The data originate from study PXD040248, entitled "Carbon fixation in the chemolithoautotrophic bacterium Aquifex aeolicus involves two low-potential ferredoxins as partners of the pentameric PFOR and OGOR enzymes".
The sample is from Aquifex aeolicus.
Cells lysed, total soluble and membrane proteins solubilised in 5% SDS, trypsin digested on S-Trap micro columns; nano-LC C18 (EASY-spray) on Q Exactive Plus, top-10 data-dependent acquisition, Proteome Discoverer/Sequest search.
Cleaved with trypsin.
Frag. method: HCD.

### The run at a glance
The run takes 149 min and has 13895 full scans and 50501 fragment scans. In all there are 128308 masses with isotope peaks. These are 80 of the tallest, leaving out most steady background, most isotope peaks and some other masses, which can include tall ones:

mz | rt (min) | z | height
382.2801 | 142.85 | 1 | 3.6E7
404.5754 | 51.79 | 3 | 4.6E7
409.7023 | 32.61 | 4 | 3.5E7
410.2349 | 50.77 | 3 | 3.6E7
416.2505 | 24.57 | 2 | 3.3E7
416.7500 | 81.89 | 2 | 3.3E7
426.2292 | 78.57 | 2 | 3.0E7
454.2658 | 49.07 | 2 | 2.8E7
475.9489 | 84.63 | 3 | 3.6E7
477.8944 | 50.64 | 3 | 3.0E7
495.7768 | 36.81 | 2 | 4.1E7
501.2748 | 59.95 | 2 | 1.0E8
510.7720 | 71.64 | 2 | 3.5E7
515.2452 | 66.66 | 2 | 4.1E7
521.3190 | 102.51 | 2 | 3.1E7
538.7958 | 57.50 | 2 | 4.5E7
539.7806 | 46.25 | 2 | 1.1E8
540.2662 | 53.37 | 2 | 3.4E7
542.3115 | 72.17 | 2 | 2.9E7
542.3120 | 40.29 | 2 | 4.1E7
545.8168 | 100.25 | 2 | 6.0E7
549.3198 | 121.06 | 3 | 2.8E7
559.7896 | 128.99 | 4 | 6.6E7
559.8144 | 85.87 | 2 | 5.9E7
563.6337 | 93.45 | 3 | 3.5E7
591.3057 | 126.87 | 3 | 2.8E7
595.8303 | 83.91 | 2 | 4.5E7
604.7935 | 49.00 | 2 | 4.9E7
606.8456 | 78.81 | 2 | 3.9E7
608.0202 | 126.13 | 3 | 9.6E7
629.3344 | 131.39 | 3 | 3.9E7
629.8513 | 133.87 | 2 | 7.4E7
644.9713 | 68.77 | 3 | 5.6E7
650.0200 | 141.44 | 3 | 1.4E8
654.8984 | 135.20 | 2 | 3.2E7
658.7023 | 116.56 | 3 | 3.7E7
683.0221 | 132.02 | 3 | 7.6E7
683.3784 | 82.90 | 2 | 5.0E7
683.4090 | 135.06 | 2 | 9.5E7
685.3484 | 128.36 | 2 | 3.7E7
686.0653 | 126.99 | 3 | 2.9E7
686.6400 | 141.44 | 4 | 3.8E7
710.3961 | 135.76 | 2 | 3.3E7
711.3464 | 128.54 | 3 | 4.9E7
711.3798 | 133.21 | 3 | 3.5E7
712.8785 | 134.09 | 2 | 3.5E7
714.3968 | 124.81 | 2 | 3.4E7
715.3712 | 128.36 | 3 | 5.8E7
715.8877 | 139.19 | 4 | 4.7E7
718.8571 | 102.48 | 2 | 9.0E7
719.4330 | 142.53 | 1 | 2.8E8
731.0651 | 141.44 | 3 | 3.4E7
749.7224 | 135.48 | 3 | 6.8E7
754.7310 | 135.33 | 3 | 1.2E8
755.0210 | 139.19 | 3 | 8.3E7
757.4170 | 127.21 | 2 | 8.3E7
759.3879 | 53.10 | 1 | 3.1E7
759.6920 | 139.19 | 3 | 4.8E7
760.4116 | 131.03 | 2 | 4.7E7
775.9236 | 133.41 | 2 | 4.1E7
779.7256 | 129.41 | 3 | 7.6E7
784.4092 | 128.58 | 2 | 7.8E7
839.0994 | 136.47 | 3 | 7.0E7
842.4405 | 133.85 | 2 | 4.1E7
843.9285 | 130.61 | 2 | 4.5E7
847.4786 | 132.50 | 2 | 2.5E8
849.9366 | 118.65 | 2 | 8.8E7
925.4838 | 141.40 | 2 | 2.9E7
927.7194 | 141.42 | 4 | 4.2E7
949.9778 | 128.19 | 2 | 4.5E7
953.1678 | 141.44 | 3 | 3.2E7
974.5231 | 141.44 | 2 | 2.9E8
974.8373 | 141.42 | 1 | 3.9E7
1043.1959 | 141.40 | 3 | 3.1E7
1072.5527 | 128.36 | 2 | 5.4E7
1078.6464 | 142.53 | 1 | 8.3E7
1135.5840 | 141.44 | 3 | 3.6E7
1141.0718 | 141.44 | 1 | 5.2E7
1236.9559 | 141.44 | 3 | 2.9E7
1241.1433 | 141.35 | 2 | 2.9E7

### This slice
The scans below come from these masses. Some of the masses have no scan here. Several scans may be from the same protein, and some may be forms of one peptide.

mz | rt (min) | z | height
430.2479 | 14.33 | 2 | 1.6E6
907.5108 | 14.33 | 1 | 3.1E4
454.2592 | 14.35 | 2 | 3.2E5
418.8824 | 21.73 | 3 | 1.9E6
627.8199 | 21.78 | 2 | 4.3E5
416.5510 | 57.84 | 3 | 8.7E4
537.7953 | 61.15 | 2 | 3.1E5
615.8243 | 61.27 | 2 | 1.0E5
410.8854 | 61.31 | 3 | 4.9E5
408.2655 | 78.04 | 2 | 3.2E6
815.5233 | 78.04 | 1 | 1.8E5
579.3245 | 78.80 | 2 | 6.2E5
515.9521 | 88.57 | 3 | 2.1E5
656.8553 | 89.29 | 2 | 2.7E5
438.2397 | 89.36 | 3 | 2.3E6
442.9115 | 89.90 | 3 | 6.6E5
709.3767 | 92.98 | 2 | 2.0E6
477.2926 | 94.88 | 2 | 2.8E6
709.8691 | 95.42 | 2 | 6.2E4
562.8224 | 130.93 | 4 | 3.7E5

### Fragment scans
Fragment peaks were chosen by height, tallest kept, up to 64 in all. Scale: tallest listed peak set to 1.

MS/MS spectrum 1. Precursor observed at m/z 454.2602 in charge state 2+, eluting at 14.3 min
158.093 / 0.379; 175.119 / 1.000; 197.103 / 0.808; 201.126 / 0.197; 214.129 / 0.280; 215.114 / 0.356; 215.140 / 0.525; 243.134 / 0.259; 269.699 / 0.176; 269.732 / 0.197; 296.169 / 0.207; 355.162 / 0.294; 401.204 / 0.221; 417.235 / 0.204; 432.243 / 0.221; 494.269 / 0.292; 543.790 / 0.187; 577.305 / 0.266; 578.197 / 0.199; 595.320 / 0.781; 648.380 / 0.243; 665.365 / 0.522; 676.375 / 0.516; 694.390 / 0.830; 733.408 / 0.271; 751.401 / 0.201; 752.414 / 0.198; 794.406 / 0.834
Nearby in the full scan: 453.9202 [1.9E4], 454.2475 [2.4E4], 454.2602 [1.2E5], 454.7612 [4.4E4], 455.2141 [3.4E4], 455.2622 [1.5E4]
Putative peptide: GRVTYVGR
Confidence: 99%
Could also be: none in contention
Source protein: 3-dehydroquinate synthase homolog (aq_1922, O67751)
Ions assigned:
158.093 / 0.379 y1-NH3; 175.119 / 1.000 y1; 197.103 / 0.808 b2-NH3; 201.126 / 0.197 n/a; 214.129 / 0.280 b2; 215.114 / 0.356 y2-NH3; 215.140 / 0.525 n/a; 243.134 / 0.259 n/a; 269.699 / 0.176 n/a; 269.732 / 0.197 n/a; 296.169 / 0.207 b3-NH3; 355.162 / 0.294 n/a; 401.204 / 0.221 n/a; 417.235 / 0.204 y7-NH3++; 432.243 / 0.221 n/a; 494.269 / 0.292 y4; 543.790 / 0.187 n/a; 577.305 / 0.266 b5; 578.197 / 0.199 n/a; 595.320 / 0.781 y5; 648.380 / 0.243 a6; 665.365 / 0.522 n/a; 676.375 / 0.516 b6; 694.390 / 0.830 y6; 733.408 / 0.271 b7; 751.401 / 0.201 n/a; 752.414 / 0.198 n/a; 794.406 / 0.834 n/a

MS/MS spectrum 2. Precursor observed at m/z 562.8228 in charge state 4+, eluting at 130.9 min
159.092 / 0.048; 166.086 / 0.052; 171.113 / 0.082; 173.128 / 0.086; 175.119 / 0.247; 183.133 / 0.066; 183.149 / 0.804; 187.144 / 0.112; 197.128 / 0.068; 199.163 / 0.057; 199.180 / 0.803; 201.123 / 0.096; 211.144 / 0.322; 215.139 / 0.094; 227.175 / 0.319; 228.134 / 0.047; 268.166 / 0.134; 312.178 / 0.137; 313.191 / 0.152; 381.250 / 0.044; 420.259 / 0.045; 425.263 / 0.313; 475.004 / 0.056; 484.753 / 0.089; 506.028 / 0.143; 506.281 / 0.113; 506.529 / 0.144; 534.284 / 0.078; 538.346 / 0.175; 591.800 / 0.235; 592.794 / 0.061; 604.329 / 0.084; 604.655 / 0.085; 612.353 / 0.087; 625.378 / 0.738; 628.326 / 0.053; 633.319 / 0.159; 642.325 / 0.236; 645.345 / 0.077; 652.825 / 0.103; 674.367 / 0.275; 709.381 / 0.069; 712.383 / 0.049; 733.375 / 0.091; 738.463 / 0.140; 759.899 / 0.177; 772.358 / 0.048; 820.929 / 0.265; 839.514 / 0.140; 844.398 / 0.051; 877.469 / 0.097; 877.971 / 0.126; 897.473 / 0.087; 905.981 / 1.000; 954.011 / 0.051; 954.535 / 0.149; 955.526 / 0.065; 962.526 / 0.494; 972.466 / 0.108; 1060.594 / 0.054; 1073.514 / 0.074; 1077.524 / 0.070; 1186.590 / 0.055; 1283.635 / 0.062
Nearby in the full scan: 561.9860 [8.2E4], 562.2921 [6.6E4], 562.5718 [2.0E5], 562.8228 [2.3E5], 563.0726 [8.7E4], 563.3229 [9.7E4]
Putative peptide: ILPLGLGDRVC(cam)VDTISLLHR as its M+1 isotope
Confidence: 99%
Could also be: none in contention
Source protein: 3-dehydroquinate synthase homolog (aq_1922, O67751)
Ions assigned:
159.092 / 0.048 n/a; 166.086 / 0.052 n/a; 171.113 / 0.082 LG internal; 173.128 / 0.086 IS-CO internal; 175.119 / 0.247 y1; 183.133 / 0.066 n/a; 183.149 / 0.804 LP-CO internal; 187.144 / 0.112 TI-CO internal; 197.128 / 0.068 TI-H2O internal; 199.163 / 0.057 n/a; 199.180 / 0.803 a2; 201.123 / 0.096 IS internal; 211.144 / 0.322 LP internal; 215.139 / 0.094 TI internal; 227.175 / 0.319 b2; 228.134 / 0.047 GLG internal; 268.166 / 0.134 PLG internal; 312.178 / 0.137 y2; 313.191 / 0.152 y5++; 381.250 / 0.044 LPLG internal; 420.259 / 0.045 y7++; 425.263 / 0.313 y3; 475.004 / 0.056 n/a; 484.753 / 0.089 n/a; 506.028 / 0.143 y18++++; 506.281 / 0.113 y18++++ iso1; 506.529 / 0.144 y18++++ iso2; 534.284 / 0.078 n/a; 538.346 / 0.175 y4; 591.800 / 0.235 n/a; 592.794 / 0.061 n/a; 604.329 / 0.084 y16+++; 604.655 / 0.085 n/a; 612.353 / 0.087 n/a; 625.378 / 0.738 y5; 628.326 / 0.053 n/a; 633.319 / 0.159 n/a; 642.325 / 0.236 n/a; 645.345 / 0.077 n/a; 652.825 / 0.103 n/a; 674.367 / 0.275 y18+++; 709.381 / 0.069 n/a; 712.383 / 0.049 n/a; 733.375 / 0.091 n/a; 738.463 / 0.140 y6; 759.899 / 0.177 n/a; 772.358 / 0.048 n/a; 820.929 / 0.265 y14++; 839.514 / 0.140 y7; 844.398 / 0.051 n/a; 877.469 / 0.097 y15++; 877.971 / 0.126 y15++ iso1; 897.473 / 0.087 y16-NH3++; 905.981 / 1.000 y16++; 954.011 / 0.051 y17-NH3++; 954.535 / 0.149 y8; 955.526 / 0.065 n/a; 962.526 / 0.494 y17++; 972.466 / 0.108 n/a; 1060.594 / 0.054 n/a; 1073.514 / 0.074 n/a; 1077.524 / 0.070 n/a; 1186.590 / 0.055 n/a; 1283.635 / 0.062 n/a

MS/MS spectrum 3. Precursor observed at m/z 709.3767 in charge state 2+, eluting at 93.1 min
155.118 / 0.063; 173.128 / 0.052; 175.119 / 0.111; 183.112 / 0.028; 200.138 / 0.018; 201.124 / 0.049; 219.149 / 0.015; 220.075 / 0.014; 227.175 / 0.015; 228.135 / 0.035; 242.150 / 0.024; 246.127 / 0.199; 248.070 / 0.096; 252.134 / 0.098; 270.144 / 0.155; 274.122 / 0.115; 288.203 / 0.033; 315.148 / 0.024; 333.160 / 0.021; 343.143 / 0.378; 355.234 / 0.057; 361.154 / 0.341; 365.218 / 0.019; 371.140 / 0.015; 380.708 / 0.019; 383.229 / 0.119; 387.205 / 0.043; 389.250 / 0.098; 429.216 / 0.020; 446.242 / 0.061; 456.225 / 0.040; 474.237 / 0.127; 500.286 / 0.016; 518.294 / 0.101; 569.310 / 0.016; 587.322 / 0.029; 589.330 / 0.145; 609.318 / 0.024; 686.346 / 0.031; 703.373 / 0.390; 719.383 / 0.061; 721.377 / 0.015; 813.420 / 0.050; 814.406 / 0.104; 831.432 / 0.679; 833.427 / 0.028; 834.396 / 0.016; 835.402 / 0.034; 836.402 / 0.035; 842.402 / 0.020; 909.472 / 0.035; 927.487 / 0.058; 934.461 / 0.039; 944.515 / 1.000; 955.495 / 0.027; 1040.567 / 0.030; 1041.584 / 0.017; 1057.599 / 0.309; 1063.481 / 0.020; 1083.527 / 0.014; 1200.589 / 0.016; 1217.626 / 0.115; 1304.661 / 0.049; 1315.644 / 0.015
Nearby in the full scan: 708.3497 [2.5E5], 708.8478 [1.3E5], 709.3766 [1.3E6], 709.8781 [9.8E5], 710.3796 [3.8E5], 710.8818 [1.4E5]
Putative peptide: LSC(cam)ILQNAETIR
Confidence: 99%
Could also be: none in contention
Source protein: 3-dehydroquinate synthase homolog (aq_1922, O67751)
Ions assigned:
155.118 / 0.063 n/a; 173.128 / 0.052 a2; 175.119 / 0.111 y1; 183.112 / 0.028 b2-H2O; 200.138 / 0.018 n/a; 201.124 / 0.049 b2; 219.149 / 0.015 n/a; 220.075 / 0.014 SC(cam)-CO internal; 227.175 / 0.015 IL internal; 228.135 / 0.035 n/a; 242.150 / 0.024 LQ internal; 246.127 / 0.199 C(cam)I-CO internal; 248.070 / 0.096 SC(cam) internal; 252.134 / 0.098 n/a; 270.144 / 0.155 n/a; 274.122 / 0.115 C(cam)I internal; 288.203 / 0.033 y2; 315.148 / 0.024 n/a; 333.160 / 0.021 a3; 343.143 / 0.378 b3-H2O; 355.234 / 0.057 ILQ internal; 361.154 / 0.341 b3; 365.218 / 0.019 n/a; 371.140 / 0.015 n/a; 380.708 / 0.019 n/a; 383.229 / 0.119 n/a; 387.205 / 0.043 C(cam)IL internal; 389.250 / 0.098 y3; 429.216 / 0.020 n/a; 446.242 / 0.061 a4; 456.225 / 0.040 b4-H2O; 474.237 / 0.127 b4; 500.286 / 0.016 y4-H2O; 518.294 / 0.101 y4; 569.310 / 0.016 b5-H2O; 587.322 / 0.029 b5; 589.330 / 0.145 y5; 609.318 / 0.024 y10++; 686.346 / 0.031 y6-NH3; 703.373 / 0.390 y6; 719.383 / 0.061 n/a; 721.377 / 0.015 n/a; 813.420 / 0.050 y7-H2O; 814.406 / 0.104 y7-NH3; 831.432 / 0.679 y7; 833.427 / 0.028 n/a; 834.396 / 0.016 n/a; 835.402 / 0.034 n/a; 836.402 / 0.035 n/a; 842.402 / 0.020 n/a; 909.472 / 0.035 n/a; 927.487 / 0.058 y8-NH3; 934.461 / 0.039 n/a; 944.515 / 1.000 y8; 955.495 / 0.027 n/a; 1040.567 / 0.030 y9-NH3; 1041.584 / 0.017 n/a; 1057.599 / 0.309 y9; 1063.481 / 0.020 n/a; 1083.527 / 0.014 n/a; 1200.589 / 0.016 n/a; 1217.626 / 0.115 y10; 1304.661 / 0.049 y11; 1315.644 / 0.015 n/a

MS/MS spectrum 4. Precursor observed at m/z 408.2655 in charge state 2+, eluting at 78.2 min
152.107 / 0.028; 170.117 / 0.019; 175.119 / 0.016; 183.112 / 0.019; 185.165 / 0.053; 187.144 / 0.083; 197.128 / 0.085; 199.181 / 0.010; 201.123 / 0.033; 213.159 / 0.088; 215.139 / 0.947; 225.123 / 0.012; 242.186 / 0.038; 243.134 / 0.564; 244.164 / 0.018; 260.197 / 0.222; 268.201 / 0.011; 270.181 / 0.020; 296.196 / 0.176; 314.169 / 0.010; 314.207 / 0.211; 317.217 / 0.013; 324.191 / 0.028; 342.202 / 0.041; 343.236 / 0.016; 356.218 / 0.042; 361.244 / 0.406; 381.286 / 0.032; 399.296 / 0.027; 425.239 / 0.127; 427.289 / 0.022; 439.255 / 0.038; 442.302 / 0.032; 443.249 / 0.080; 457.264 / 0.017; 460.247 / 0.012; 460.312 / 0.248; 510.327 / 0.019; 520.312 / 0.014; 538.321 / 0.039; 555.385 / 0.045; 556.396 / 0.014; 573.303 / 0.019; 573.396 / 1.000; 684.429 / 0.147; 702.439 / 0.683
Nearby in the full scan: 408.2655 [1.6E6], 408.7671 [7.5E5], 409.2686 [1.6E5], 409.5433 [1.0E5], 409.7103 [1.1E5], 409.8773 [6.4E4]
Putative peptide: LELVTIK
Confidence: 99%
Could also be: none in contention
Source protein: 3-dehydroquinate synthase homolog (aq_1922, O67751)
Ions assigned:
152.107 / 0.028 n/a; 170.117 / 0.019 n/a; 175.119 / 0.016 n/a; 183.112 / 0.019 VT-H2O internal; 185.165 / 0.053 LV-CO internal; 187.144 / 0.083 n/a; 197.128 / 0.085 n/a; 199.181 / 0.010 n/a; 201.123 / 0.033 VT internal; 213.159 / 0.088 LV internal; 215.139 / 0.947 a2; 225.123 / 0.012 b2-H2O; 242.186 / 0.038 y2-H2O; 243.134 / 0.564 b2; 244.164 / 0.018 n/a; 260.197 / 0.222 y2; 268.201 / 0.011 n/a; 270.181 / 0.020 n/a; 296.196 / 0.176 LVT-H2O internal; 314.169 / 0.010 n/a; 314.207 / 0.211 LVT internal; 317.217 / 0.013 n/a; 324.191 / 0.028 ELV-H2O internal; 342.202 / 0.041 ELV internal; 343.236 / 0.016 y3-H2O; 356.218 / 0.042 b3; 361.244 / 0.406 y3; 381.286 / 0.032 n/a; 399.296 / 0.027 n/a; 425.239 / 0.127 n/a; 427.289 / 0.022 LVTI internal; 439.255 / 0.038 n/a; 442.302 / 0.032 y4-H2O; 443.249 / 0.080 ELVT internal; 457.264 / 0.017 n/a; 460.247 / 0.012 n/a; 460.312 / 0.248 y4; 510.327 / 0.019 n/a; 520.312 / 0.014 n/a; 538.321 / 0.039 b5-H2O; 555.385 / 0.045 y5-H2O; 556.396 / 0.014 n/a; 573.303 / 0.019 n/a; 573.396 / 1.000 y5; 684.429 / 0.147 y6-H2O; 702.439 / 0.683 y6

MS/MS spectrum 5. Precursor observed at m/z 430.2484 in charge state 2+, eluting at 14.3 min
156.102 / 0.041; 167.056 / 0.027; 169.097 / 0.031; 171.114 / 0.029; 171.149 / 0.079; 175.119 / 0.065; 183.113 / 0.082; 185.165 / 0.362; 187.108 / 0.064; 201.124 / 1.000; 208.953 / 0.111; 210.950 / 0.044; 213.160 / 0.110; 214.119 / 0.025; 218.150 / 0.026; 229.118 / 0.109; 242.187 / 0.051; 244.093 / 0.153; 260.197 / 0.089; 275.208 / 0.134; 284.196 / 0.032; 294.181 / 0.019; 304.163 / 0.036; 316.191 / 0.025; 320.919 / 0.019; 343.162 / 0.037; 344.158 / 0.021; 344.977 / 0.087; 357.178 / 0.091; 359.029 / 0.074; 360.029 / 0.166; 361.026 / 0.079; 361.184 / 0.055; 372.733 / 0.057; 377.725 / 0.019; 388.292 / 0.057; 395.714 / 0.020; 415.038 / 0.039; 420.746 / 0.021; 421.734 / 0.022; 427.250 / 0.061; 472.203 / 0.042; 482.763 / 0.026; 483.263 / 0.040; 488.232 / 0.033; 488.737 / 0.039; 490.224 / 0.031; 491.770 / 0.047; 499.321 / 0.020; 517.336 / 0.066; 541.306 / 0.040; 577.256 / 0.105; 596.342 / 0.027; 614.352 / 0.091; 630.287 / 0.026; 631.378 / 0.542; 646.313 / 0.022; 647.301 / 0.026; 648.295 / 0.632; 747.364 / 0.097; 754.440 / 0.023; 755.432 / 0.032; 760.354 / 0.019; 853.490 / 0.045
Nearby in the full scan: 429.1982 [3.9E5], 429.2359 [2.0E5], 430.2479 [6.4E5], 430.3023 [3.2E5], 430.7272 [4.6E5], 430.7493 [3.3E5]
Putative peptide: DINEIKK
Confidence: 95%
Could also be: none in contention
Source protein: 3-dehydroquinate synthase homolog (aq_1922, O67751)
Ions assigned:
156.102 / 0.041 n/a; 167.056 / 0.027 n/a; 169.097 / 0.031 n/a; 171.114 / 0.029 n/a; 171.149 / 0.079 n/a; 175.119 / 0.065 n/a; 183.113 / 0.082 n/a; 185.165 / 0.362 n/a; 187.108 / 0.064 n/a; 201.124 / 1.000 a2; 208.953 / 0.111 n/a; 210.950 / 0.044 n/a; 213.160 / 0.110 n/a; 214.119 / 0.025 n/a; 218.150 / 0.026 n/a; 229.118 / 0.109 b2; 242.187 / 0.051 n/a; 244.093 / 0.153 n/a; 260.197 / 0.089 n/a; 275.208 / 0.134 y2; 284.196 / 0.032 n/a; 294.181 / 0.019 n/a; 304.163 / 0.036 n/a; 316.191 / 0.025 y5++; 320.919 / 0.019 n/a; 343.162 / 0.037 b3; 344.158 / 0.021 n/a; 344.977 / 0.087 n/a; 357.178 / 0.091 INE internal; 359.029 / 0.074 n/a; 360.029 / 0.166 n/a; 361.026 / 0.079 n/a; 361.184 / 0.055 n/a; 372.733 / 0.057 y6++; 377.725 / 0.019 n/a; 388.292 / 0.057 y3; 395.714 / 0.020 n/a; 415.038 / 0.039 n/a; 420.746 / 0.021 n/a; 421.734 / 0.022 precursor-NH3++; 427.250 / 0.061 n/a; 472.203 / 0.042 b4; 482.763 / 0.026 n/a; 483.263 / 0.040 n/a; 488.232 / 0.033 n/a; 488.737 / 0.039 n/a; 490.224 / 0.031 n/a; 491.770 / 0.047 n/a; 499.321 / 0.020 y4-H2O; 517.336 / 0.066 y4; 541.306 / 0.040 n/a; 577.256 / 0.105 n/a; 596.342 / 0.027 n/a; 614.352 / 0.091 y5-NH3; 630.287 / 0.026 n/a; 631.378 / 0.542 y5; 646.313 / 0.022 n/a; 647.301 / 0.026 n/a; 648.295 / 0.632 n/a; 747.364 / 0.097 n/a; 754.440 / 0.023 n/a; 755.432 / 0.032 n/a; 760.354 / 0.019 n/a; 853.490 / 0.045 n/a
Looks chimeric with: LVASEGER, charge 2, m/z 430.73; its peaks: 175.119 (y1), 213.160 (b2), 284.196 (b3), 304.163 (y2), 361.184 (y3), 490.224 (y4), 577.256 (y5), 648.295 (y6), 747.364 (y7)

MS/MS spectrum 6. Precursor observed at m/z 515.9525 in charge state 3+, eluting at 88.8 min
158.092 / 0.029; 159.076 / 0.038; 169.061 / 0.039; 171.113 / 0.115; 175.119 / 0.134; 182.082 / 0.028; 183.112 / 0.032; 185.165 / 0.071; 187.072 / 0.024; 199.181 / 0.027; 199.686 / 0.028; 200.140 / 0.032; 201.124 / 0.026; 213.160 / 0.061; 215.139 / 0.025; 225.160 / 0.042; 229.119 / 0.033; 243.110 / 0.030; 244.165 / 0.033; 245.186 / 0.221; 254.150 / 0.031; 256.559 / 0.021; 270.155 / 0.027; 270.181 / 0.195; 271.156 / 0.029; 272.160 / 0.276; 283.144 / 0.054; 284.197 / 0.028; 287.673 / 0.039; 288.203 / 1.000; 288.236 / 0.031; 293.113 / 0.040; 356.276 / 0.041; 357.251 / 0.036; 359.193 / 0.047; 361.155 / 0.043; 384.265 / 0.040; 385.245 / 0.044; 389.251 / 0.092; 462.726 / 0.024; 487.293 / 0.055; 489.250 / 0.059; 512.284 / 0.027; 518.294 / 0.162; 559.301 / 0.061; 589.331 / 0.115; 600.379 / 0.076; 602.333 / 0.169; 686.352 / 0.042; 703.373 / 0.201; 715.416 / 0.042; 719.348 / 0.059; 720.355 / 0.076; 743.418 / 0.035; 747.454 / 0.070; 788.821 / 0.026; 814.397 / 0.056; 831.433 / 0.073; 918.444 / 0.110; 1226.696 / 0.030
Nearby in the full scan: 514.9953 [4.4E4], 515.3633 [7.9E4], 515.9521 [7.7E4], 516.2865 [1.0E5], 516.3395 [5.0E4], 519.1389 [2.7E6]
Against scan 3, the neutral mass is about 128.10 Da heavier. The peaks in common include that scan's y1, y2, y3, y4, y5, y6 and y7. Moved by the same mass: scan 3's b3 to 489.250 (b4 here), b4 to 602.333 (b5 here), b5 to 715.416 (b6 here).
Putative peptide: KLSC(cam)ILQNAETIR
Confidence: 99%
Could also be: none in contention
Source protein: 3-dehydroquinate synthase homolog (aq_1922, O67751)
Ions assigned:
158.092 / 0.029 y1-NH3; 159.076 / 0.038 n/a; 169.061 / 0.039 n/a; 171.113 / 0.115 n/a; 175.119 / 0.134 y1; 182.082 / 0.028 n/a; 183.112 / 0.032 LS-H2O internal; 185.165 / 0.071 n/a; 187.072 / 0.024 n/a; 199.181 / 0.027 n/a; 199.686 / 0.028 n/a; 200.140 / 0.032 n/a; 201.124 / 0.026 LS internal; 213.160 / 0.061 n/a; 215.139 / 0.025 TI internal; 225.160 / 0.042 b2-NH3; 229.119 / 0.033 n/a; 243.110 / 0.030 QN internal; 244.165 / 0.033 n/a; 245.186 / 0.221 n/a; 254.150 / 0.031 n/a; 256.559 / 0.021 n/a; 270.155 / 0.027 n/a; 270.181 / 0.195 n/a; 271.156 / 0.029 n/a; 272.160 / 0.276 n/a; 283.144 / 0.054 n/a; 284.197 / 0.028 n/a; 287.673 / 0.039 n/a; 288.203 / 1.000 y2; 288.236 / 0.031 n/a; 293.113 / 0.040 n/a; 356.276 / 0.041 n/a; 357.251 / 0.036 n/a; 359.193 / 0.047 n/a; 361.155 / 0.043 LSC(cam) internal; 384.265 / 0.040 n/a; 385.245 / 0.044 n/a; 389.251 / 0.092 y3; 462.726 / 0.024 n/a; 487.293 / 0.055 n/a; 489.250 / 0.059 b4; 512.284 / 0.027 n/a; 518.294 / 0.162 y4; 559.301 / 0.061 n/a; 589.331 / 0.115 y5; 600.379 / 0.076 n/a; 602.333 / 0.169 b5; 686.352 / 0.042 y6-NH3; 703.373 / 0.201 y6; 715.416 / 0.042 b6; 719.348 / 0.059 n/a; 720.355 / 0.076 n/a; 743.418 / 0.035 n/a; 747.454 / 0.070 n/a; 788.821 / 0.026 n/a; 814.397 / 0.056 n/a; 831.433 / 0.073 y7; 918.444 / 0.110 n/a; 1226.696 / 0.030 n/a

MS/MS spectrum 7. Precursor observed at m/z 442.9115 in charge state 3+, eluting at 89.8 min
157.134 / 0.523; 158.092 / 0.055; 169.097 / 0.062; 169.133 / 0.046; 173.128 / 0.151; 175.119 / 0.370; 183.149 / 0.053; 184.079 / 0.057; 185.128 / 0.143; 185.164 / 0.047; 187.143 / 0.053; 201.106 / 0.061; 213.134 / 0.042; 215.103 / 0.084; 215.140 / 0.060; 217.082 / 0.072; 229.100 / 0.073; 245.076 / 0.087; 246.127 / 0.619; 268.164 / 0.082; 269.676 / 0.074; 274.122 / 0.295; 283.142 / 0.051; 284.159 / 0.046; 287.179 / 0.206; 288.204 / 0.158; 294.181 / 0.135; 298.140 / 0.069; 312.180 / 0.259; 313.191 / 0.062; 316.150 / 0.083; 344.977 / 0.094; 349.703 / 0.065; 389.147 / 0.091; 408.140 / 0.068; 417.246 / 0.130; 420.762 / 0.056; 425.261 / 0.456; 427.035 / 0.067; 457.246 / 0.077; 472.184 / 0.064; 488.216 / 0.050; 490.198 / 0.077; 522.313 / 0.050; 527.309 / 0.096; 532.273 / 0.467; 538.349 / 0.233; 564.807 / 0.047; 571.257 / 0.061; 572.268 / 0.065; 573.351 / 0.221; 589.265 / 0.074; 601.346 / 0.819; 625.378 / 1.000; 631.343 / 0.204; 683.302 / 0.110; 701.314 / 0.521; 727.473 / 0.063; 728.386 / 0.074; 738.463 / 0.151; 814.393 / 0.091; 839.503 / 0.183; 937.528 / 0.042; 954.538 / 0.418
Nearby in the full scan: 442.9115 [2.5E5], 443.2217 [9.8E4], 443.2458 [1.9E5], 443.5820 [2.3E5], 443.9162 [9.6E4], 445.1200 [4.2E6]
Putative peptide: VC(pam)VDTISLLHR
Confidence: 75%
Could also be: none in contention
Source protein: 3-dehydroquinate synthase homolog (aq_1922, O67751), if the peptide is right
Ions assigned:
157.134 / 0.523 n/a; 158.092 / 0.055 y1-NH3; 169.097 / 0.062 n/a; 169.133 / 0.046 n/a; 173.128 / 0.151 n/a; 175.119 / 0.370 y1; 183.149 / 0.053 n/a; 184.079 / 0.057 n/a; 185.128 / 0.143 n/a; 185.164 / 0.047 n/a; 187.143 / 0.053 TI-CO internal; 201.106 / 0.061 n/a; 213.134 / 0.042 y3++; 215.103 / 0.084 VD internal; 215.140 / 0.060 TI internal; 217.082 / 0.072 DT internal; 229.100 / 0.073 n/a; 245.076 / 0.087 n/a; 246.127 / 0.619 a2; 268.164 / 0.082 n/a; 269.676 / 0.074 y4++; 274.122 / 0.295 b2; 283.142 / 0.051 n/a; 284.159 / 0.046 n/a; 287.179 / 0.206 n/a; 288.204 / 0.158 n/a; 294.181 / 0.135 n/a; 298.140 / 0.069 VDT-H2O internal; 312.180 / 0.259 y2; 313.191 / 0.062 y5++; 316.150 / 0.083 VDT internal; 344.977 / 0.094 n/a; 349.703 / 0.065 n/a; 389.147 / 0.091 C(pam)VD internal; 408.140 / 0.068 n/a; 417.246 / 0.130 n/a; 420.762 / 0.056 n/a; 425.261 / 0.456 y3; 427.035 / 0.067 n/a; 457.246 / 0.077 n/a; 472.184 / 0.064 n/a; 488.216 / 0.050 b4; 490.198 / 0.077 C(pam)VDT internal; 522.313 / 0.050 n/a; 527.309 / 0.096 y9++; 532.273 / 0.467 n/a; 538.349 / 0.233 y4; 564.807 / 0.047 n/a; 571.257 / 0.061 b5-H2O; 572.268 / 0.065 n/a; 573.351 / 0.221 n/a; 589.265 / 0.074 b5; 601.346 / 0.819 n/a; 625.378 / 1.000 y5; 631.343 / 0.204 n/a; 683.302 / 0.110 n/a; 701.314 / 0.521 n/a; 727.473 / 0.063 n/a; 728.386 / 0.074 n/a; 738.463 / 0.151 y6; 814.393 / 0.091 n/a; 839.503 / 0.183 y7; 937.528 / 0.042 n/a; 954.538 / 0.418 y8

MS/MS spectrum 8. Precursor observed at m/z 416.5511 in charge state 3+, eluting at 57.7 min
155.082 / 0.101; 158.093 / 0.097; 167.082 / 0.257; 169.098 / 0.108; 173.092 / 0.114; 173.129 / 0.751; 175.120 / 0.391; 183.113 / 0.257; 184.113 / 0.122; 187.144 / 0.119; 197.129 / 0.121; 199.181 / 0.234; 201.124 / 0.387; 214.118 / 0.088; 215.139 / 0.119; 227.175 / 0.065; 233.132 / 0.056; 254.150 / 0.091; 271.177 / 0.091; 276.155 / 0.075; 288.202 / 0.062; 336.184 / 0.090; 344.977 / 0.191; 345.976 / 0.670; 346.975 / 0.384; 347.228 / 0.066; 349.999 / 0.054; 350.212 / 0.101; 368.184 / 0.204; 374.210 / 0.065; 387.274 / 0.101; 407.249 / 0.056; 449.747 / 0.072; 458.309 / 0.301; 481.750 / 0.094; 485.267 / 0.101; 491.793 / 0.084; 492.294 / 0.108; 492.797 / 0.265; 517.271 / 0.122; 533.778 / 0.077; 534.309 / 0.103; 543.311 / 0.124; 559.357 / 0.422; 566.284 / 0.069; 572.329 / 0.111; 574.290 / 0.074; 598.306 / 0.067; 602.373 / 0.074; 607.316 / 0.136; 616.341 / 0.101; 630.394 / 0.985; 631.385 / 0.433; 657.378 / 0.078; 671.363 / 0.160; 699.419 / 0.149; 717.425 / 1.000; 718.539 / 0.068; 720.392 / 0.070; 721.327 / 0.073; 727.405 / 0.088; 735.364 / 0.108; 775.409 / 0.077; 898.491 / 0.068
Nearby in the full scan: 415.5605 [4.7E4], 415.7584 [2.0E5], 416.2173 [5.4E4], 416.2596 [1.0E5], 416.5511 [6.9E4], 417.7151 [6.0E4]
Putative peptide: VNAGAVHM(ox)YIR as its M+1 isotope
Confidence: 90%
Could also be: none in contention
Source protein: 3-dehydroquinate synthase homolog (aq_1922, O67751)
Ions assigned:
155.082 / 0.101 n/a; 158.093 / 0.097 y1-NH3; 167.082 / 0.257 n/a; 169.098 / 0.108 n/a; 173.092 / 0.114 n/a; 173.129 / 0.751 n/a; 175.120 / 0.391 y1; 183.113 / 0.257 n/a; 184.113 / 0.122 n/a; 187.144 / 0.119 n/a; 197.129 / 0.121 n/a; 199.181 / 0.234 n/a; 201.124 / 0.387 n/a; 214.118 / 0.088 b2; 215.139 / 0.119 n/a; 227.175 / 0.065 n/a; 233.132 / 0.056 n/a; 254.150 / 0.091 n/a; 271.177 / 0.091 y2-NH3; 276.155 / 0.075 n/a; 288.202 / 0.062 y2; 336.184 / 0.090 y5-CH4SO++; 344.977 / 0.191 n/a; 345.976 / 0.670 n/a; 346.975 / 0.384 n/a; 347.228 / 0.066 n/a; 349.999 / 0.054 n/a; 350.212 / 0.101 n/a; 368.184 / 0.204 y5++; 374.210 / 0.065 n/a; 387.274 / 0.101 n/a; 407.249 / 0.056 n/a; 449.747 / 0.072 y8-CH4SO++; 458.309 / 0.301 n/a; 481.750 / 0.094 y8++; 485.267 / 0.101 y9-CH4SO++; 491.793 / 0.084 n/a; 492.294 / 0.108 n/a; 492.797 / 0.265 n/a; 517.271 / 0.122 y9++; 533.778 / 0.077 n/a; 534.309 / 0.103 y4-CH4SO; 543.311 / 0.124 n/a; 559.357 / 0.422 n/a; 566.284 / 0.069 n/a; 572.329 / 0.111 n/a; 574.290 / 0.074 y10++; 598.306 / 0.067 y4; 602.373 / 0.074 n/a; 607.316 / 0.136 n/a; 616.341 / 0.101 n/a; 630.394 / 0.985 n/a; 631.385 / 0.433 n/a; 657.378 / 0.078 n/a; 671.363 / 0.160 y5-CH4SO; 699.419 / 0.149 n/a; 717.425 / 1.000 n/a; 718.539 / 0.068 n/a; 720.392 / 0.070 n/a; 721.327 / 0.073 n/a; 727.405 / 0.088 n/a; 735.364 / 0.108 y5; 775.409 / 0.077 n/a; 898.491 / 0.068 y8-CH4SO

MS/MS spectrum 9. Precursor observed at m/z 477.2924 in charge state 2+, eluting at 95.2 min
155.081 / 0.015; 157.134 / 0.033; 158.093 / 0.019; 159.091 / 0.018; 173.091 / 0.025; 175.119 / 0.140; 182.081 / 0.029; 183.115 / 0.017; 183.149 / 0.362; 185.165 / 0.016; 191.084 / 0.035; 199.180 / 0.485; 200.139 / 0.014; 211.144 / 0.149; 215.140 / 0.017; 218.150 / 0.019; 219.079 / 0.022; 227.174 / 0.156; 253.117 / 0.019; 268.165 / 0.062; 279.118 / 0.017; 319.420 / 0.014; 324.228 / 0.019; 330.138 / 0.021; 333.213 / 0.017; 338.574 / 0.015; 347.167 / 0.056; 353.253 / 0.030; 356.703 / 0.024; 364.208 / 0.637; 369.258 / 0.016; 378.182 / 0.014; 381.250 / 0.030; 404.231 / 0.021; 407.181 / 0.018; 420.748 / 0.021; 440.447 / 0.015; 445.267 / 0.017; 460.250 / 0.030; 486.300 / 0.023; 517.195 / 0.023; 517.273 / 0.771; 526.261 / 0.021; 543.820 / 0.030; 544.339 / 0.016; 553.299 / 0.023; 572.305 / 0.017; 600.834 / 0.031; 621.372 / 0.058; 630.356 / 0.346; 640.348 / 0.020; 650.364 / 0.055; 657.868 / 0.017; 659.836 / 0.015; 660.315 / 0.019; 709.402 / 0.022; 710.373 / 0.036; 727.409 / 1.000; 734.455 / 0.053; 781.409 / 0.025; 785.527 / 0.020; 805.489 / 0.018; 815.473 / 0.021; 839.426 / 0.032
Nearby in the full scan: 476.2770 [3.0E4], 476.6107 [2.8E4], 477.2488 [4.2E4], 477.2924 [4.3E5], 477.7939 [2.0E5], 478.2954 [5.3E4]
Putative peptide: ILPLGLGDR
Confidence: 99%
Could also be: none in contention
Source protein: 3-dehydroquinate synthase homolog (aq_1922, O67751)
Ions assigned:
155.081 / 0.015 n/a; 157.134 / 0.033 n/a; 158.093 / 0.019 y1-NH3; 159.091 / 0.018 n/a; 173.091 / 0.025 n/a; 175.119 / 0.140 y1; 182.081 / 0.029 n/a; 183.115 / 0.017 n/a; 183.149 / 0.362 LP-CO internal; 185.165 / 0.016 n/a; 191.084 / 0.035 n/a; 199.180 / 0.485 a2; 200.139 / 0.014 n/a; 211.144 / 0.149 LP internal; 215.140 / 0.017 n/a; 218.150 / 0.019 n/a; 219.079 / 0.022 n/a; 227.174 / 0.156 b2; 253.117 / 0.019 n/a; 268.165 / 0.062 PLG internal; 279.118 / 0.017 n/a; 319.420 / 0.014 n/a; 324.228 / 0.019 b3; 330.138 / 0.021 y3-NH3; 333.213 / 0.017 n/a; 338.574 / 0.015 n/a; 347.167 / 0.056 y3; 353.253 / 0.030 n/a; 356.703 / 0.024 n/a; 364.208 / 0.637 y7++; 369.258 / 0.016 n/a; 378.182 / 0.014 n/a; 381.250 / 0.030 LPLG internal; 404.231 / 0.021 n/a; 407.181 / 0.018 n/a; 420.748 / 0.021 y8++; 440.447 / 0.015 n/a; 445.267 / 0.017 n/a; 460.250 / 0.030 y4; 486.300 / 0.023 n/a; 517.195 / 0.023 n/a; 517.273 / 0.771 y5; 526.261 / 0.021 n/a; 543.820 / 0.030 n/a; 544.339 / 0.016 n/a; 553.299 / 0.023 PLGLGD internal; 572.305 / 0.017 n/a; 600.834 / 0.031 n/a; 621.372 / 0.058 n/a; 630.356 / 0.346 y6; 640.348 / 0.020 n/a; 650.364 / 0.055 n/a; 657.868 / 0.017 n/a; 659.836 / 0.015 n/a; 660.315 / 0.019 n/a; 709.402 / 0.022 y7-H2O; 710.373 / 0.036 n/a; 727.409 / 1.000 y7; 734.455 / 0.053 n/a; 781.409 / 0.025 n/a; 785.527 / 0.020 n/a; 805.489 / 0.018 n/a; 815.473 / 0.021 n/a; 839.426 / 0.032 n/a

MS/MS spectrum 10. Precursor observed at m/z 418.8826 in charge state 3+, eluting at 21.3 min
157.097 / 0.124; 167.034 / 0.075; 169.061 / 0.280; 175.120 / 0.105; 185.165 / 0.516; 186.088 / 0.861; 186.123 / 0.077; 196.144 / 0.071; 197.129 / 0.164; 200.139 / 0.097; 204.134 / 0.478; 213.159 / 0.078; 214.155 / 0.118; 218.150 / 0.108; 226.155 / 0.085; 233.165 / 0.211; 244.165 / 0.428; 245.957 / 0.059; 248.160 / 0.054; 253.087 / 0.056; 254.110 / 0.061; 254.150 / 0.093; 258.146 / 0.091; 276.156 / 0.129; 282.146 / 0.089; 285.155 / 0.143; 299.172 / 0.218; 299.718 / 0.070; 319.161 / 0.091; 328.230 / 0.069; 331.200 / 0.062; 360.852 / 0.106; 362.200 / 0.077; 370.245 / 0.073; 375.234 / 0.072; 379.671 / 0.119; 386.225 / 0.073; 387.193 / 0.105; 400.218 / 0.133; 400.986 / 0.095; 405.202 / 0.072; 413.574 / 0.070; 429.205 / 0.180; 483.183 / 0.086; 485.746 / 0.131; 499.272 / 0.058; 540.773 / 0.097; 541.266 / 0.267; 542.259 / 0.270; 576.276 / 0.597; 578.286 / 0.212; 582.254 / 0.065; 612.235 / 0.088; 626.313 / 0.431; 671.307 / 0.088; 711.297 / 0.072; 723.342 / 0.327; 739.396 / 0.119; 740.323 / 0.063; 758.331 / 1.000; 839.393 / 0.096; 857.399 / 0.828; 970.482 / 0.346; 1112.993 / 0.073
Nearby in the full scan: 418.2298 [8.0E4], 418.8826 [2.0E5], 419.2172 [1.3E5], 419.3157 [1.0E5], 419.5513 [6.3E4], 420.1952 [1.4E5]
Putative peptide: VGQIVSEHEEK
Confidence: 99%
Could also be: none in contention
Source protein: 3-dehydroquinate synthase homolog (aq_1922, O67751)
Ions assigned:
157.097 / 0.124 b2; 167.034 / 0.075 n/a; 169.061 / 0.280 n/a; 175.120 / 0.105 n/a; 185.165 / 0.516 n/a; 186.088 / 0.861 n/a; 186.123 / 0.077 n/a; 196.144 / 0.071 n/a; 197.129 / 0.164 n/a; 200.139 / 0.097 n/a; 204.134 / 0.478 n/a; 213.159 / 0.078 n/a; 214.155 / 0.118 n/a; 218.150 / 0.108 n/a; 226.155 / 0.085 n/a; 233.165 / 0.211 n/a; 244.165 / 0.428 n/a; 245.957 / 0.059 n/a; 248.160 / 0.054 n/a; 253.087 / 0.056 n/a; 254.110 / 0.061 n/a; 254.150 / 0.093 n/a; 258.146 / 0.091 y2-H2O; 276.156 / 0.129 y2; 282.146 / 0.089 n/a; 285.155 / 0.143 b3; 299.172 / 0.218 GQI internal; 299.718 / 0.070 n/a; 319.161 / 0.091 n/a; 328.230 / 0.069 n/a; 331.200 / 0.062 n/a; 360.852 / 0.106 n/a; 362.200 / 0.077 n/a; 370.245 / 0.073 n/a; 375.234 / 0.072 n/a; 379.671 / 0.119 y6++; 386.225 / 0.073 n/a; 387.193 / 0.105 y3-H2O; 400.218 / 0.133 n/a; 400.986 / 0.095 n/a; 405.202 / 0.072 y3; 413.574 / 0.070 n/a; 429.205 / 0.180 y7++; 483.183 / 0.086 SEHE internal; 485.746 / 0.131 y8++; 499.272 / 0.058 n/a; 540.773 / 0.097 y9-H2O++; 541.266 / 0.267 y9-NH3++; 542.259 / 0.270 y4; 576.276 / 0.597 n/a; 578.286 / 0.212 y10++; 582.254 / 0.065 n/a; 612.235 / 0.088 n/a; 626.313 / 0.431 n/a; 671.307 / 0.088 y5; 711.297 / 0.072 n/a; 723.342 / 0.327 n/a; 739.396 / 0.119 n/a; 740.323 / 0.063 y6-H2O; 758.331 / 1.000 y6; 839.393 / 0.096 y7-H2O; 857.399 / 0.828 y7; 970.482 / 0.346 y8; 1112.993 / 0.073 n/a

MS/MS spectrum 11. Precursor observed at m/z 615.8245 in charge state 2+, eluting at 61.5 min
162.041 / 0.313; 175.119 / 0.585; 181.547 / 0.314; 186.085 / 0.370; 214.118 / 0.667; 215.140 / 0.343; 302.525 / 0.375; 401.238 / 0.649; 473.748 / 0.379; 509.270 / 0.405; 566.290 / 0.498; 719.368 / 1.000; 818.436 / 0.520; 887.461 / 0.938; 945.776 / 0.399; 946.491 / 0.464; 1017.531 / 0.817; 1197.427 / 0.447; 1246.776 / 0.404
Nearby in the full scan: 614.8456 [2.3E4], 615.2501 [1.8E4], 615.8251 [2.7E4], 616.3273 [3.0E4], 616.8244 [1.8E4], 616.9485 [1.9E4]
Putative peptide: VNAGAVHMYIR
Confidence: 99%
Could also be: none in contention
Source protein: 3-dehydroquinate synthase homolog (aq_1922, O67751)
Ions assigned:
162.041 / 0.313 n/a; 175.119 / 0.585 y1; 181.547 / 0.314 n/a; 186.085 / 0.370 n/a; 214.118 / 0.667 b2; 215.140 / 0.343 n/a; 302.525 / 0.375 n/a; 401.238 / 0.649 n/a; 473.748 / 0.379 y8++; 509.270 / 0.405 y9++; 566.290 / 0.498 y10++; 719.368 / 1.000 y5; 818.436 / 0.520 y6; 887.461 / 0.938 n/a; 945.776 / 0.399 n/a; 946.491 / 0.464 y8; 1017.531 / 0.817 y9; 1197.427 / 0.447 n/a; 1246.776 / 0.404 n/a

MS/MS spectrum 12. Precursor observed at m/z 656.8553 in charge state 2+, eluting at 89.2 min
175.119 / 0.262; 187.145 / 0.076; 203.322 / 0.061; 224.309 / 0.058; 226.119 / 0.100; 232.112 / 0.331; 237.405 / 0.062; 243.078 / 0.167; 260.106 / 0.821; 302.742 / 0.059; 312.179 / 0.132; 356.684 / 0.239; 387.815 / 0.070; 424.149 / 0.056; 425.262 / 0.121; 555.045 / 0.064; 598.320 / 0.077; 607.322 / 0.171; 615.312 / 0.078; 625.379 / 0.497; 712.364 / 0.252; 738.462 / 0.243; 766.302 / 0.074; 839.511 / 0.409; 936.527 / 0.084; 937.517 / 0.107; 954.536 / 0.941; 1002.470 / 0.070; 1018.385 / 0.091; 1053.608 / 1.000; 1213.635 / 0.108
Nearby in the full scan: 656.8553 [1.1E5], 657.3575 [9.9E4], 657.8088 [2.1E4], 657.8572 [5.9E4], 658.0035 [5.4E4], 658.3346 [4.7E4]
Putative peptide: VC(cam)VDTISLLHR
Confidence: 99%
Could also be: none in contention
Source protein: 3-dehydroquinate synthase homolog (aq_1922, O67751)
Ions assigned:
175.119 / 0.262 y1; 187.145 / 0.076 n/a; 203.322 / 0.061 n/a; 224.309 / 0.058 n/a; 226.119 / 0.100 n/a; 232.112 / 0.331 a2; 237.405 / 0.062 n/a; 243.078 / 0.167 n/a; 260.106 / 0.821 b2; 302.742 / 0.059 n/a; 312.179 / 0.132 y2; 356.684 / 0.239 n/a; 387.815 / 0.070 n/a; 424.149 / 0.056 n/a; 425.262 / 0.121 y3; 555.045 / 0.064 n/a; 598.320 / 0.077 y10-H2O++; 607.322 / 0.171 y10++; 615.312 / 0.078 n/a; 625.379 / 0.497 y5; 712.364 / 0.252 n/a; 738.462 / 0.243 y6; 766.302 / 0.074 n/a; 839.511 / 0.409 y7; 936.527 / 0.084 y8-H2O; 937.517 / 0.107 y8-NH3; 954.536 / 0.941 y8; 1002.470 / 0.070 n/a; 1018.385 / 0.091 n/a; 1053.608 / 1.000 y9; 1213.635 / 0.108 y10

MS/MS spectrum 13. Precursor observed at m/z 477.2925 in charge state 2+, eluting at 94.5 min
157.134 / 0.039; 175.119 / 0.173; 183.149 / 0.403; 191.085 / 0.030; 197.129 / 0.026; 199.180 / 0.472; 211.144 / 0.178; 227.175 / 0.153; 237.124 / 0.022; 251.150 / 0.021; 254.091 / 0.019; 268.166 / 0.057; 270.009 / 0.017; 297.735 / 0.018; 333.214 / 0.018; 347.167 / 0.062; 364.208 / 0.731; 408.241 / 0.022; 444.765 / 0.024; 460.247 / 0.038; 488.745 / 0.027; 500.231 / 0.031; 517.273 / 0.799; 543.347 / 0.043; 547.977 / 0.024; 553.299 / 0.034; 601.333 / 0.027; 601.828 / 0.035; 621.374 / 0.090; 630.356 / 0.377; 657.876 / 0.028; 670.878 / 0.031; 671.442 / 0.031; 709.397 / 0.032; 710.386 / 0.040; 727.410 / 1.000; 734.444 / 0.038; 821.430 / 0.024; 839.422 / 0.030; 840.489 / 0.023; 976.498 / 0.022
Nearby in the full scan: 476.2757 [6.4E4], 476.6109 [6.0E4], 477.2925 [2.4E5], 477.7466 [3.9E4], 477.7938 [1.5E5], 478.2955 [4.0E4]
Same precursor as scan 9. Shared peaks include that scan's b2, y1, y3, y4, y5, y6, y7 and y7++.
Putative peptide: ILPLGLGDR
Confidence: 99%
Could also be: none in contention
Source protein: 3-dehydroquinate synthase homolog (aq_1922, O67751)
Ions assigned:
157.134 / 0.039 n/a; 175.119 / 0.173 y1; 183.149 / 0.403 LP-CO internal; 191.085 / 0.030 n/a; 197.129 / 0.026 n/a; 199.180 / 0.472 a2; 211.144 / 0.178 LP internal; 227.175 / 0.153 b2; 237.124 / 0.022 n/a; 251.150 / 0.021 n/a; 254.091 / 0.019 n/a; 268.166 / 0.057 PLG internal; 270.009 / 0.017 n/a; 297.735 / 0.018 n/a; 333.214 / 0.018 n/a; 347.167 / 0.062 y3; 364.208 / 0.731 y7++; 408.241 / 0.022 n/a; 444.765 / 0.024 n/a; 460.247 / 0.038 y4; 488.745 / 0.027 n/a; 500.231 / 0.031 n/a; 517.273 / 0.799 y5; 543.347 / 0.043 n/a; 547.977 / 0.024 n/a; 553.299 / 0.034 PLGLGD internal; 601.333 / 0.027 n/a; 601.828 / 0.035 n/a; 621.374 / 0.090 n/a; 630.356 / 0.377 y6; 657.876 / 0.028 n/a; 670.878 / 0.031 n/a; 671.442 / 0.031 n/a; 709.397 / 0.032 y7-H2O; 710.386 / 0.040 y7-NH3; 727.410 / 1.000 y7; 734.444 / 0.038 n/a; 821.430 / 0.024 n/a; 839.422 / 0.030 n/a; 840.489 / 0.023 y8; 976.498 / 0.022 n/a

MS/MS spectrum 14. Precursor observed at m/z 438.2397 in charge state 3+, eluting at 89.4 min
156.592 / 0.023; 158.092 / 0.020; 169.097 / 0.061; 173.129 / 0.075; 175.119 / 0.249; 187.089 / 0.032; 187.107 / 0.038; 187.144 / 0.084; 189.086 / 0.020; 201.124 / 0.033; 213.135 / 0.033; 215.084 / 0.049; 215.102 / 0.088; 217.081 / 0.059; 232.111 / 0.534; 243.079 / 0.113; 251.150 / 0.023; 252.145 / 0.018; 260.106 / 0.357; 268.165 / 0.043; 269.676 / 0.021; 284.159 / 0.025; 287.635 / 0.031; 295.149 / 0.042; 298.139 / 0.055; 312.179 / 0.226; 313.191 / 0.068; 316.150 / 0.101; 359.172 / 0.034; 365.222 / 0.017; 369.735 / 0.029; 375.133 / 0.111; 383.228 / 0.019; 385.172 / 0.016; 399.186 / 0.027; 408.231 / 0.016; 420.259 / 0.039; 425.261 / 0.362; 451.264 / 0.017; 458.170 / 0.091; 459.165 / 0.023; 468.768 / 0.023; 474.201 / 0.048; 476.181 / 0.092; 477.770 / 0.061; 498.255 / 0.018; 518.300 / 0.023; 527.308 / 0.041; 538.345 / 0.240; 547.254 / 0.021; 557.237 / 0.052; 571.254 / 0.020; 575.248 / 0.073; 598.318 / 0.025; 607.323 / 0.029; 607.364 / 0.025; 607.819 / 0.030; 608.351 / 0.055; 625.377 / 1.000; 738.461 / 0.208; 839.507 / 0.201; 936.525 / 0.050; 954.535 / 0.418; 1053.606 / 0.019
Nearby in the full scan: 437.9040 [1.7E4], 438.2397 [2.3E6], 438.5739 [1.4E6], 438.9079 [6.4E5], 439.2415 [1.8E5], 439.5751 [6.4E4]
The same neutral mass as scan 12, in a different charge state and at about the same time. Shared peaks include that scan's y2, y3, y5, y6, y7, y8, y9 and y10++.
Putative peptide: VC(cam)VDTISLLHR
Confidence: 99%
Could also be: none in contention
Source protein: 3-dehydroquinate synthase homolog (aq_1922, O67751)
Ions assigned:
156.592 / 0.023 y2++; 158.092 / 0.020 y1-NH3; 169.097 / 0.061 n/a; 173.129 / 0.075 IS-CO internal; 175.119 / 0.249 y1; 187.089 / 0.032 n/a; 187.107 / 0.038 VD-CO internal; 187.144 / 0.084 n/a; 189.086 / 0.020 DT-CO internal; 201.124 / 0.033 IS internal; 213.135 / 0.033 y3++; 215.084 / 0.049 n/a; 215.102 / 0.088 VD internal; 217.081 / 0.059 DT internal; 232.111 / 0.534 a2; 243.079 / 0.113 n/a; 251.150 / 0.023 LH internal; 252.145 / 0.018 n/a; 260.106 / 0.357 b2; 268.165 / 0.043 n/a; 269.676 / 0.021 y4++; 284.159 / 0.025 n/a; 287.635 / 0.031 n/a; 295.149 / 0.042 y2-NH3; 298.139 / 0.055 VDT-H2O internal; 312.179 / 0.226 y2; 313.191 / 0.068 y5++; 316.150 / 0.101 VDT internal; 359.172 / 0.034 b3; 365.222 / 0.017 n/a; 369.735 / 0.029 y6++; 375.133 / 0.111 C(cam)VD internal; 383.228 / 0.019 n/a; 385.172 / 0.016 n/a; 399.186 / 0.027 n/a; 408.231 / 0.016 y3-NH3; 420.259 / 0.039 y7++; 425.261 / 0.362 y3; 451.264 / 0.017 SLLH internal; 458.170 / 0.091 n/a; 459.165 / 0.023 n/a; 468.768 / 0.023 y8-H2O++; 474.201 / 0.048 b4; 476.181 / 0.092 C(cam)VDT internal; 477.770 / 0.061 y8++; 498.255 / 0.018 n/a; 518.300 / 0.023 y9-H2O++; 527.308 / 0.041 y9++; 538.345 / 0.240 y4; 547.254 / 0.021 a5; 557.237 / 0.052 b5-H2O; 571.254 / 0.020 n/a; 575.248 / 0.073 b5; 598.318 / 0.025 y10-H2O++; 607.323 / 0.029 y10++; 607.364 / 0.025 y5-H2O; 607.819 / 0.030 y10++ iso1; 608.351 / 0.055 y5-NH3; 625.377 / 1.000 y5; 738.461 / 0.208 y6; 839.507 / 0.201 y7; 936.525 / 0.050 y8-H2O; 954.535 / 0.418 y8; 1053.606 / 0.019 y9

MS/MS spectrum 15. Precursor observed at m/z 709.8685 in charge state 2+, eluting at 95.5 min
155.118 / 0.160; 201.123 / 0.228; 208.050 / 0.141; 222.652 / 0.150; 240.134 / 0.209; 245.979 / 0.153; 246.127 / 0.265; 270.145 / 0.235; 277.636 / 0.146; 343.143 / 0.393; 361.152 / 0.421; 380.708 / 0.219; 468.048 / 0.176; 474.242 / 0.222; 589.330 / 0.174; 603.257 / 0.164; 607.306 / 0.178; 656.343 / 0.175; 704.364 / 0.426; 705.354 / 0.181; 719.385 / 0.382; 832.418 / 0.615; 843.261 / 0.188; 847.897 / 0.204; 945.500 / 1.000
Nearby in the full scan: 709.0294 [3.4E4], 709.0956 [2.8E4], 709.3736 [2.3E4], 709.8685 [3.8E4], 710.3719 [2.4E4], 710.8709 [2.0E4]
Against scan 3, this peptide measures about 0.98 Da heavier. Shared peaks include that scan's b2, b3, b4 and y5. Shifted by that mass: scan 3's y6 to 704.364, y7 to 832.418, y8 to 945.500.
Putative peptide: LSC(cam)ILQN(deam)AETIR
Confidence: 98%
Could also be: none in contention
Source protein: 3-dehydroquinate synthase homolog (aq_1922, O67751)
Ions assigned:
155.118 / 0.160 n/a; 201.123 / 0.228 b2; 208.050 / 0.141 n/a; 222.652 / 0.150 n/a; 240.134 / 0.209 n/a; 245.979 / 0.153 n/a; 246.127 / 0.265 n/a; 270.145 / 0.235 n/a; 277.636 / 0.146 n/a; 343.143 / 0.393 b3-H2O; 361.152 / 0.421 b3; 380.708 / 0.219 n/a; 468.048 / 0.176 n/a; 474.242 / 0.222 b4; 589.330 / 0.174 y5; 603.257 / 0.164 n/a; 607.306 / 0.178 n/a; 656.343 / 0.175 n/a; 704.364 / 0.426 y6; 705.354 / 0.181 n/a; 719.385 / 0.382 n/a; 832.418 / 0.615 y7; 843.261 / 0.188 n/a; 847.897 / 0.204 n/a; 945.500 / 1.000 y8

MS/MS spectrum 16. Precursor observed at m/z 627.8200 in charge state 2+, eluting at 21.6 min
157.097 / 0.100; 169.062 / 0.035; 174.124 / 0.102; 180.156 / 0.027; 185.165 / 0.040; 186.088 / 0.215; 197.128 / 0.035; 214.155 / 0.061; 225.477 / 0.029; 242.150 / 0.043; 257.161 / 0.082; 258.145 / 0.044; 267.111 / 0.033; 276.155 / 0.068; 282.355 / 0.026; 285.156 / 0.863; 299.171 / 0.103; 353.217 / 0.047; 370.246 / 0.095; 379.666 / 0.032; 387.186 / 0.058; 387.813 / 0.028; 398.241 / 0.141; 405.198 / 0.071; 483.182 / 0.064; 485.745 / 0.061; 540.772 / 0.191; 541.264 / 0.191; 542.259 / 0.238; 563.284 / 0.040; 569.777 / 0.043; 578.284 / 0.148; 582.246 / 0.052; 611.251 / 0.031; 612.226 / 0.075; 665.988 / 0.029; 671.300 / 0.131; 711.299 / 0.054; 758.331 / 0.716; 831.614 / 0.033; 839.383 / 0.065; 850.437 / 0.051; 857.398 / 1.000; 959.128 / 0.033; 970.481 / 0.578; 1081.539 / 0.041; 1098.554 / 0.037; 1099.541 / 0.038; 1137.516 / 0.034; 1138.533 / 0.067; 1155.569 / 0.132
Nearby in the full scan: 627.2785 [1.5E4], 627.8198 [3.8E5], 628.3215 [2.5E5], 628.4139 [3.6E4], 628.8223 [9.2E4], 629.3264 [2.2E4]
Same neutral mass as scan 10, at another charge and at about the same time. The peaks in common include that scan's y4, y5, y6, y6++, y7, y8, y8++ and y10++.
Putative peptide: VGQIVSEHEEK
Confidence: 99%
Could also be: none in contention
Source protein: 3-dehydroquinate synthase homolog (aq_1922, O67751)
Ions assigned:
157.097 / 0.100 b2; 169.062 / 0.035 n/a; 174.124 / 0.102 n/a; 180.156 / 0.027 n/a; 185.165 / 0.040 n/a; 186.088 / 0.215 GQ internal; 197.128 / 0.035 n/a; 214.155 / 0.061 QI-CO internal; 225.477 / 0.029 n/a; 242.150 / 0.043 QI internal; 257.161 / 0.082 a3; 258.145 / 0.044 y2-H2O; 267.111 / 0.033 EH internal; 276.155 / 0.068 y2; 282.355 / 0.026 n/a; 285.156 / 0.863 b3; 299.171 / 0.103 GQI internal; 353.217 / 0.047 n/a; 370.246 / 0.095 a4; 379.666 / 0.032 y6++; 387.186 / 0.058 y3-H2O; 387.813 / 0.028 n/a; 398.241 / 0.141 b4; 405.198 / 0.071 y3; 483.182 / 0.064 SEHE internal; 485.745 / 0.061 y8++; 540.772 / 0.191 y9-H2O++; 541.264 / 0.191 y9-NH3++; 542.259 / 0.238 y4; 563.284 / 0.040 n/a; 569.777 / 0.043 y10-NH3++; 578.284 / 0.148 y10++; 582.246 / 0.052 n/a; 611.251 / 0.031 n/a; 612.226 / 0.075 n/a; 665.988 / 0.029 n/a; 671.300 / 0.131 y5; 711.299 / 0.054 n/a; 758.331 / 0.716 y6; 831.614 / 0.033 n/a; 839.383 / 0.065 y7-H2O; 850.437 / 0.051 b8; 857.398 / 1.000 y7; 959.128 / 0.033 n/a; 970.481 / 0.578 y8; 1081.539 / 0.041 n/a; 1098.554 / 0.037 y9; 1099.541 / 0.038 n/a; 1137.516 / 0.034 n/a; 1138.533 / 0.067 y10-NH3; 1155.569 / 0.132 y10

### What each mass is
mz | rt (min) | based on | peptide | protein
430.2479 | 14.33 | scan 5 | DINEIKK | aq_1922
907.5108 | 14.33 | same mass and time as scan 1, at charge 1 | GRVTYVGR | aq_1922
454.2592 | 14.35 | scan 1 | GRVTYVGR | aq_1922
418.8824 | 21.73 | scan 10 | VGQIVSEHEEK | aq_1922
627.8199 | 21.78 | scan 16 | VGQIVSEHEEK | aq_1922
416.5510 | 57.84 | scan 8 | VNAGAVHM(ox)YIR as its M+1 isotope | aq_1922
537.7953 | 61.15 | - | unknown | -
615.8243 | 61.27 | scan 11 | VNAGAVHMYIR | aq_1922
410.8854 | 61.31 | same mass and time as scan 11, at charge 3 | VNAGAVHMYIR | aq_1922
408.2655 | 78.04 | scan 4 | LELVTIK | aq_1922
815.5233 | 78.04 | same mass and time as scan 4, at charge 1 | LELVTIK | aq_1922
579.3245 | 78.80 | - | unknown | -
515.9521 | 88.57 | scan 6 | KLSC(cam)ILQNAETIR | aq_1922
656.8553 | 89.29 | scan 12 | VC(cam)VDTISLLHR | aq_1922
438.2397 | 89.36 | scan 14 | VC(cam)VDTISLLHR | aq_1922
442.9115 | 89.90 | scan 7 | VC(pam)VDTISLLHR (uncertain) | aq_1922, if the peptide is right
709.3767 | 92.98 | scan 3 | LSC(cam)ILQNAETIR | aq_1922
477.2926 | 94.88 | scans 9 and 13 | ILPLGLGDR | aq_1922
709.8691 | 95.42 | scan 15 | LSC(cam)ILQN(deam)AETIR | aq_1922
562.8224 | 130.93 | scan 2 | ILPLGLGDRVC(cam)VDTISLLHR as its M+1 isotope | aq_1922

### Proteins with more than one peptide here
- Scans 1, 2, 3, 4, 5, 6, 8, 9, 10, 11, 12, 13, 14, 15 and 16: 10 peptides of 3-dehydroquinate synthase homolog (aq_1922, O67751). These scans cover residues 134-158, 162-181, 214-224, 251-258 and 277-289 of its 331 residues. Scan 7 may belong here too.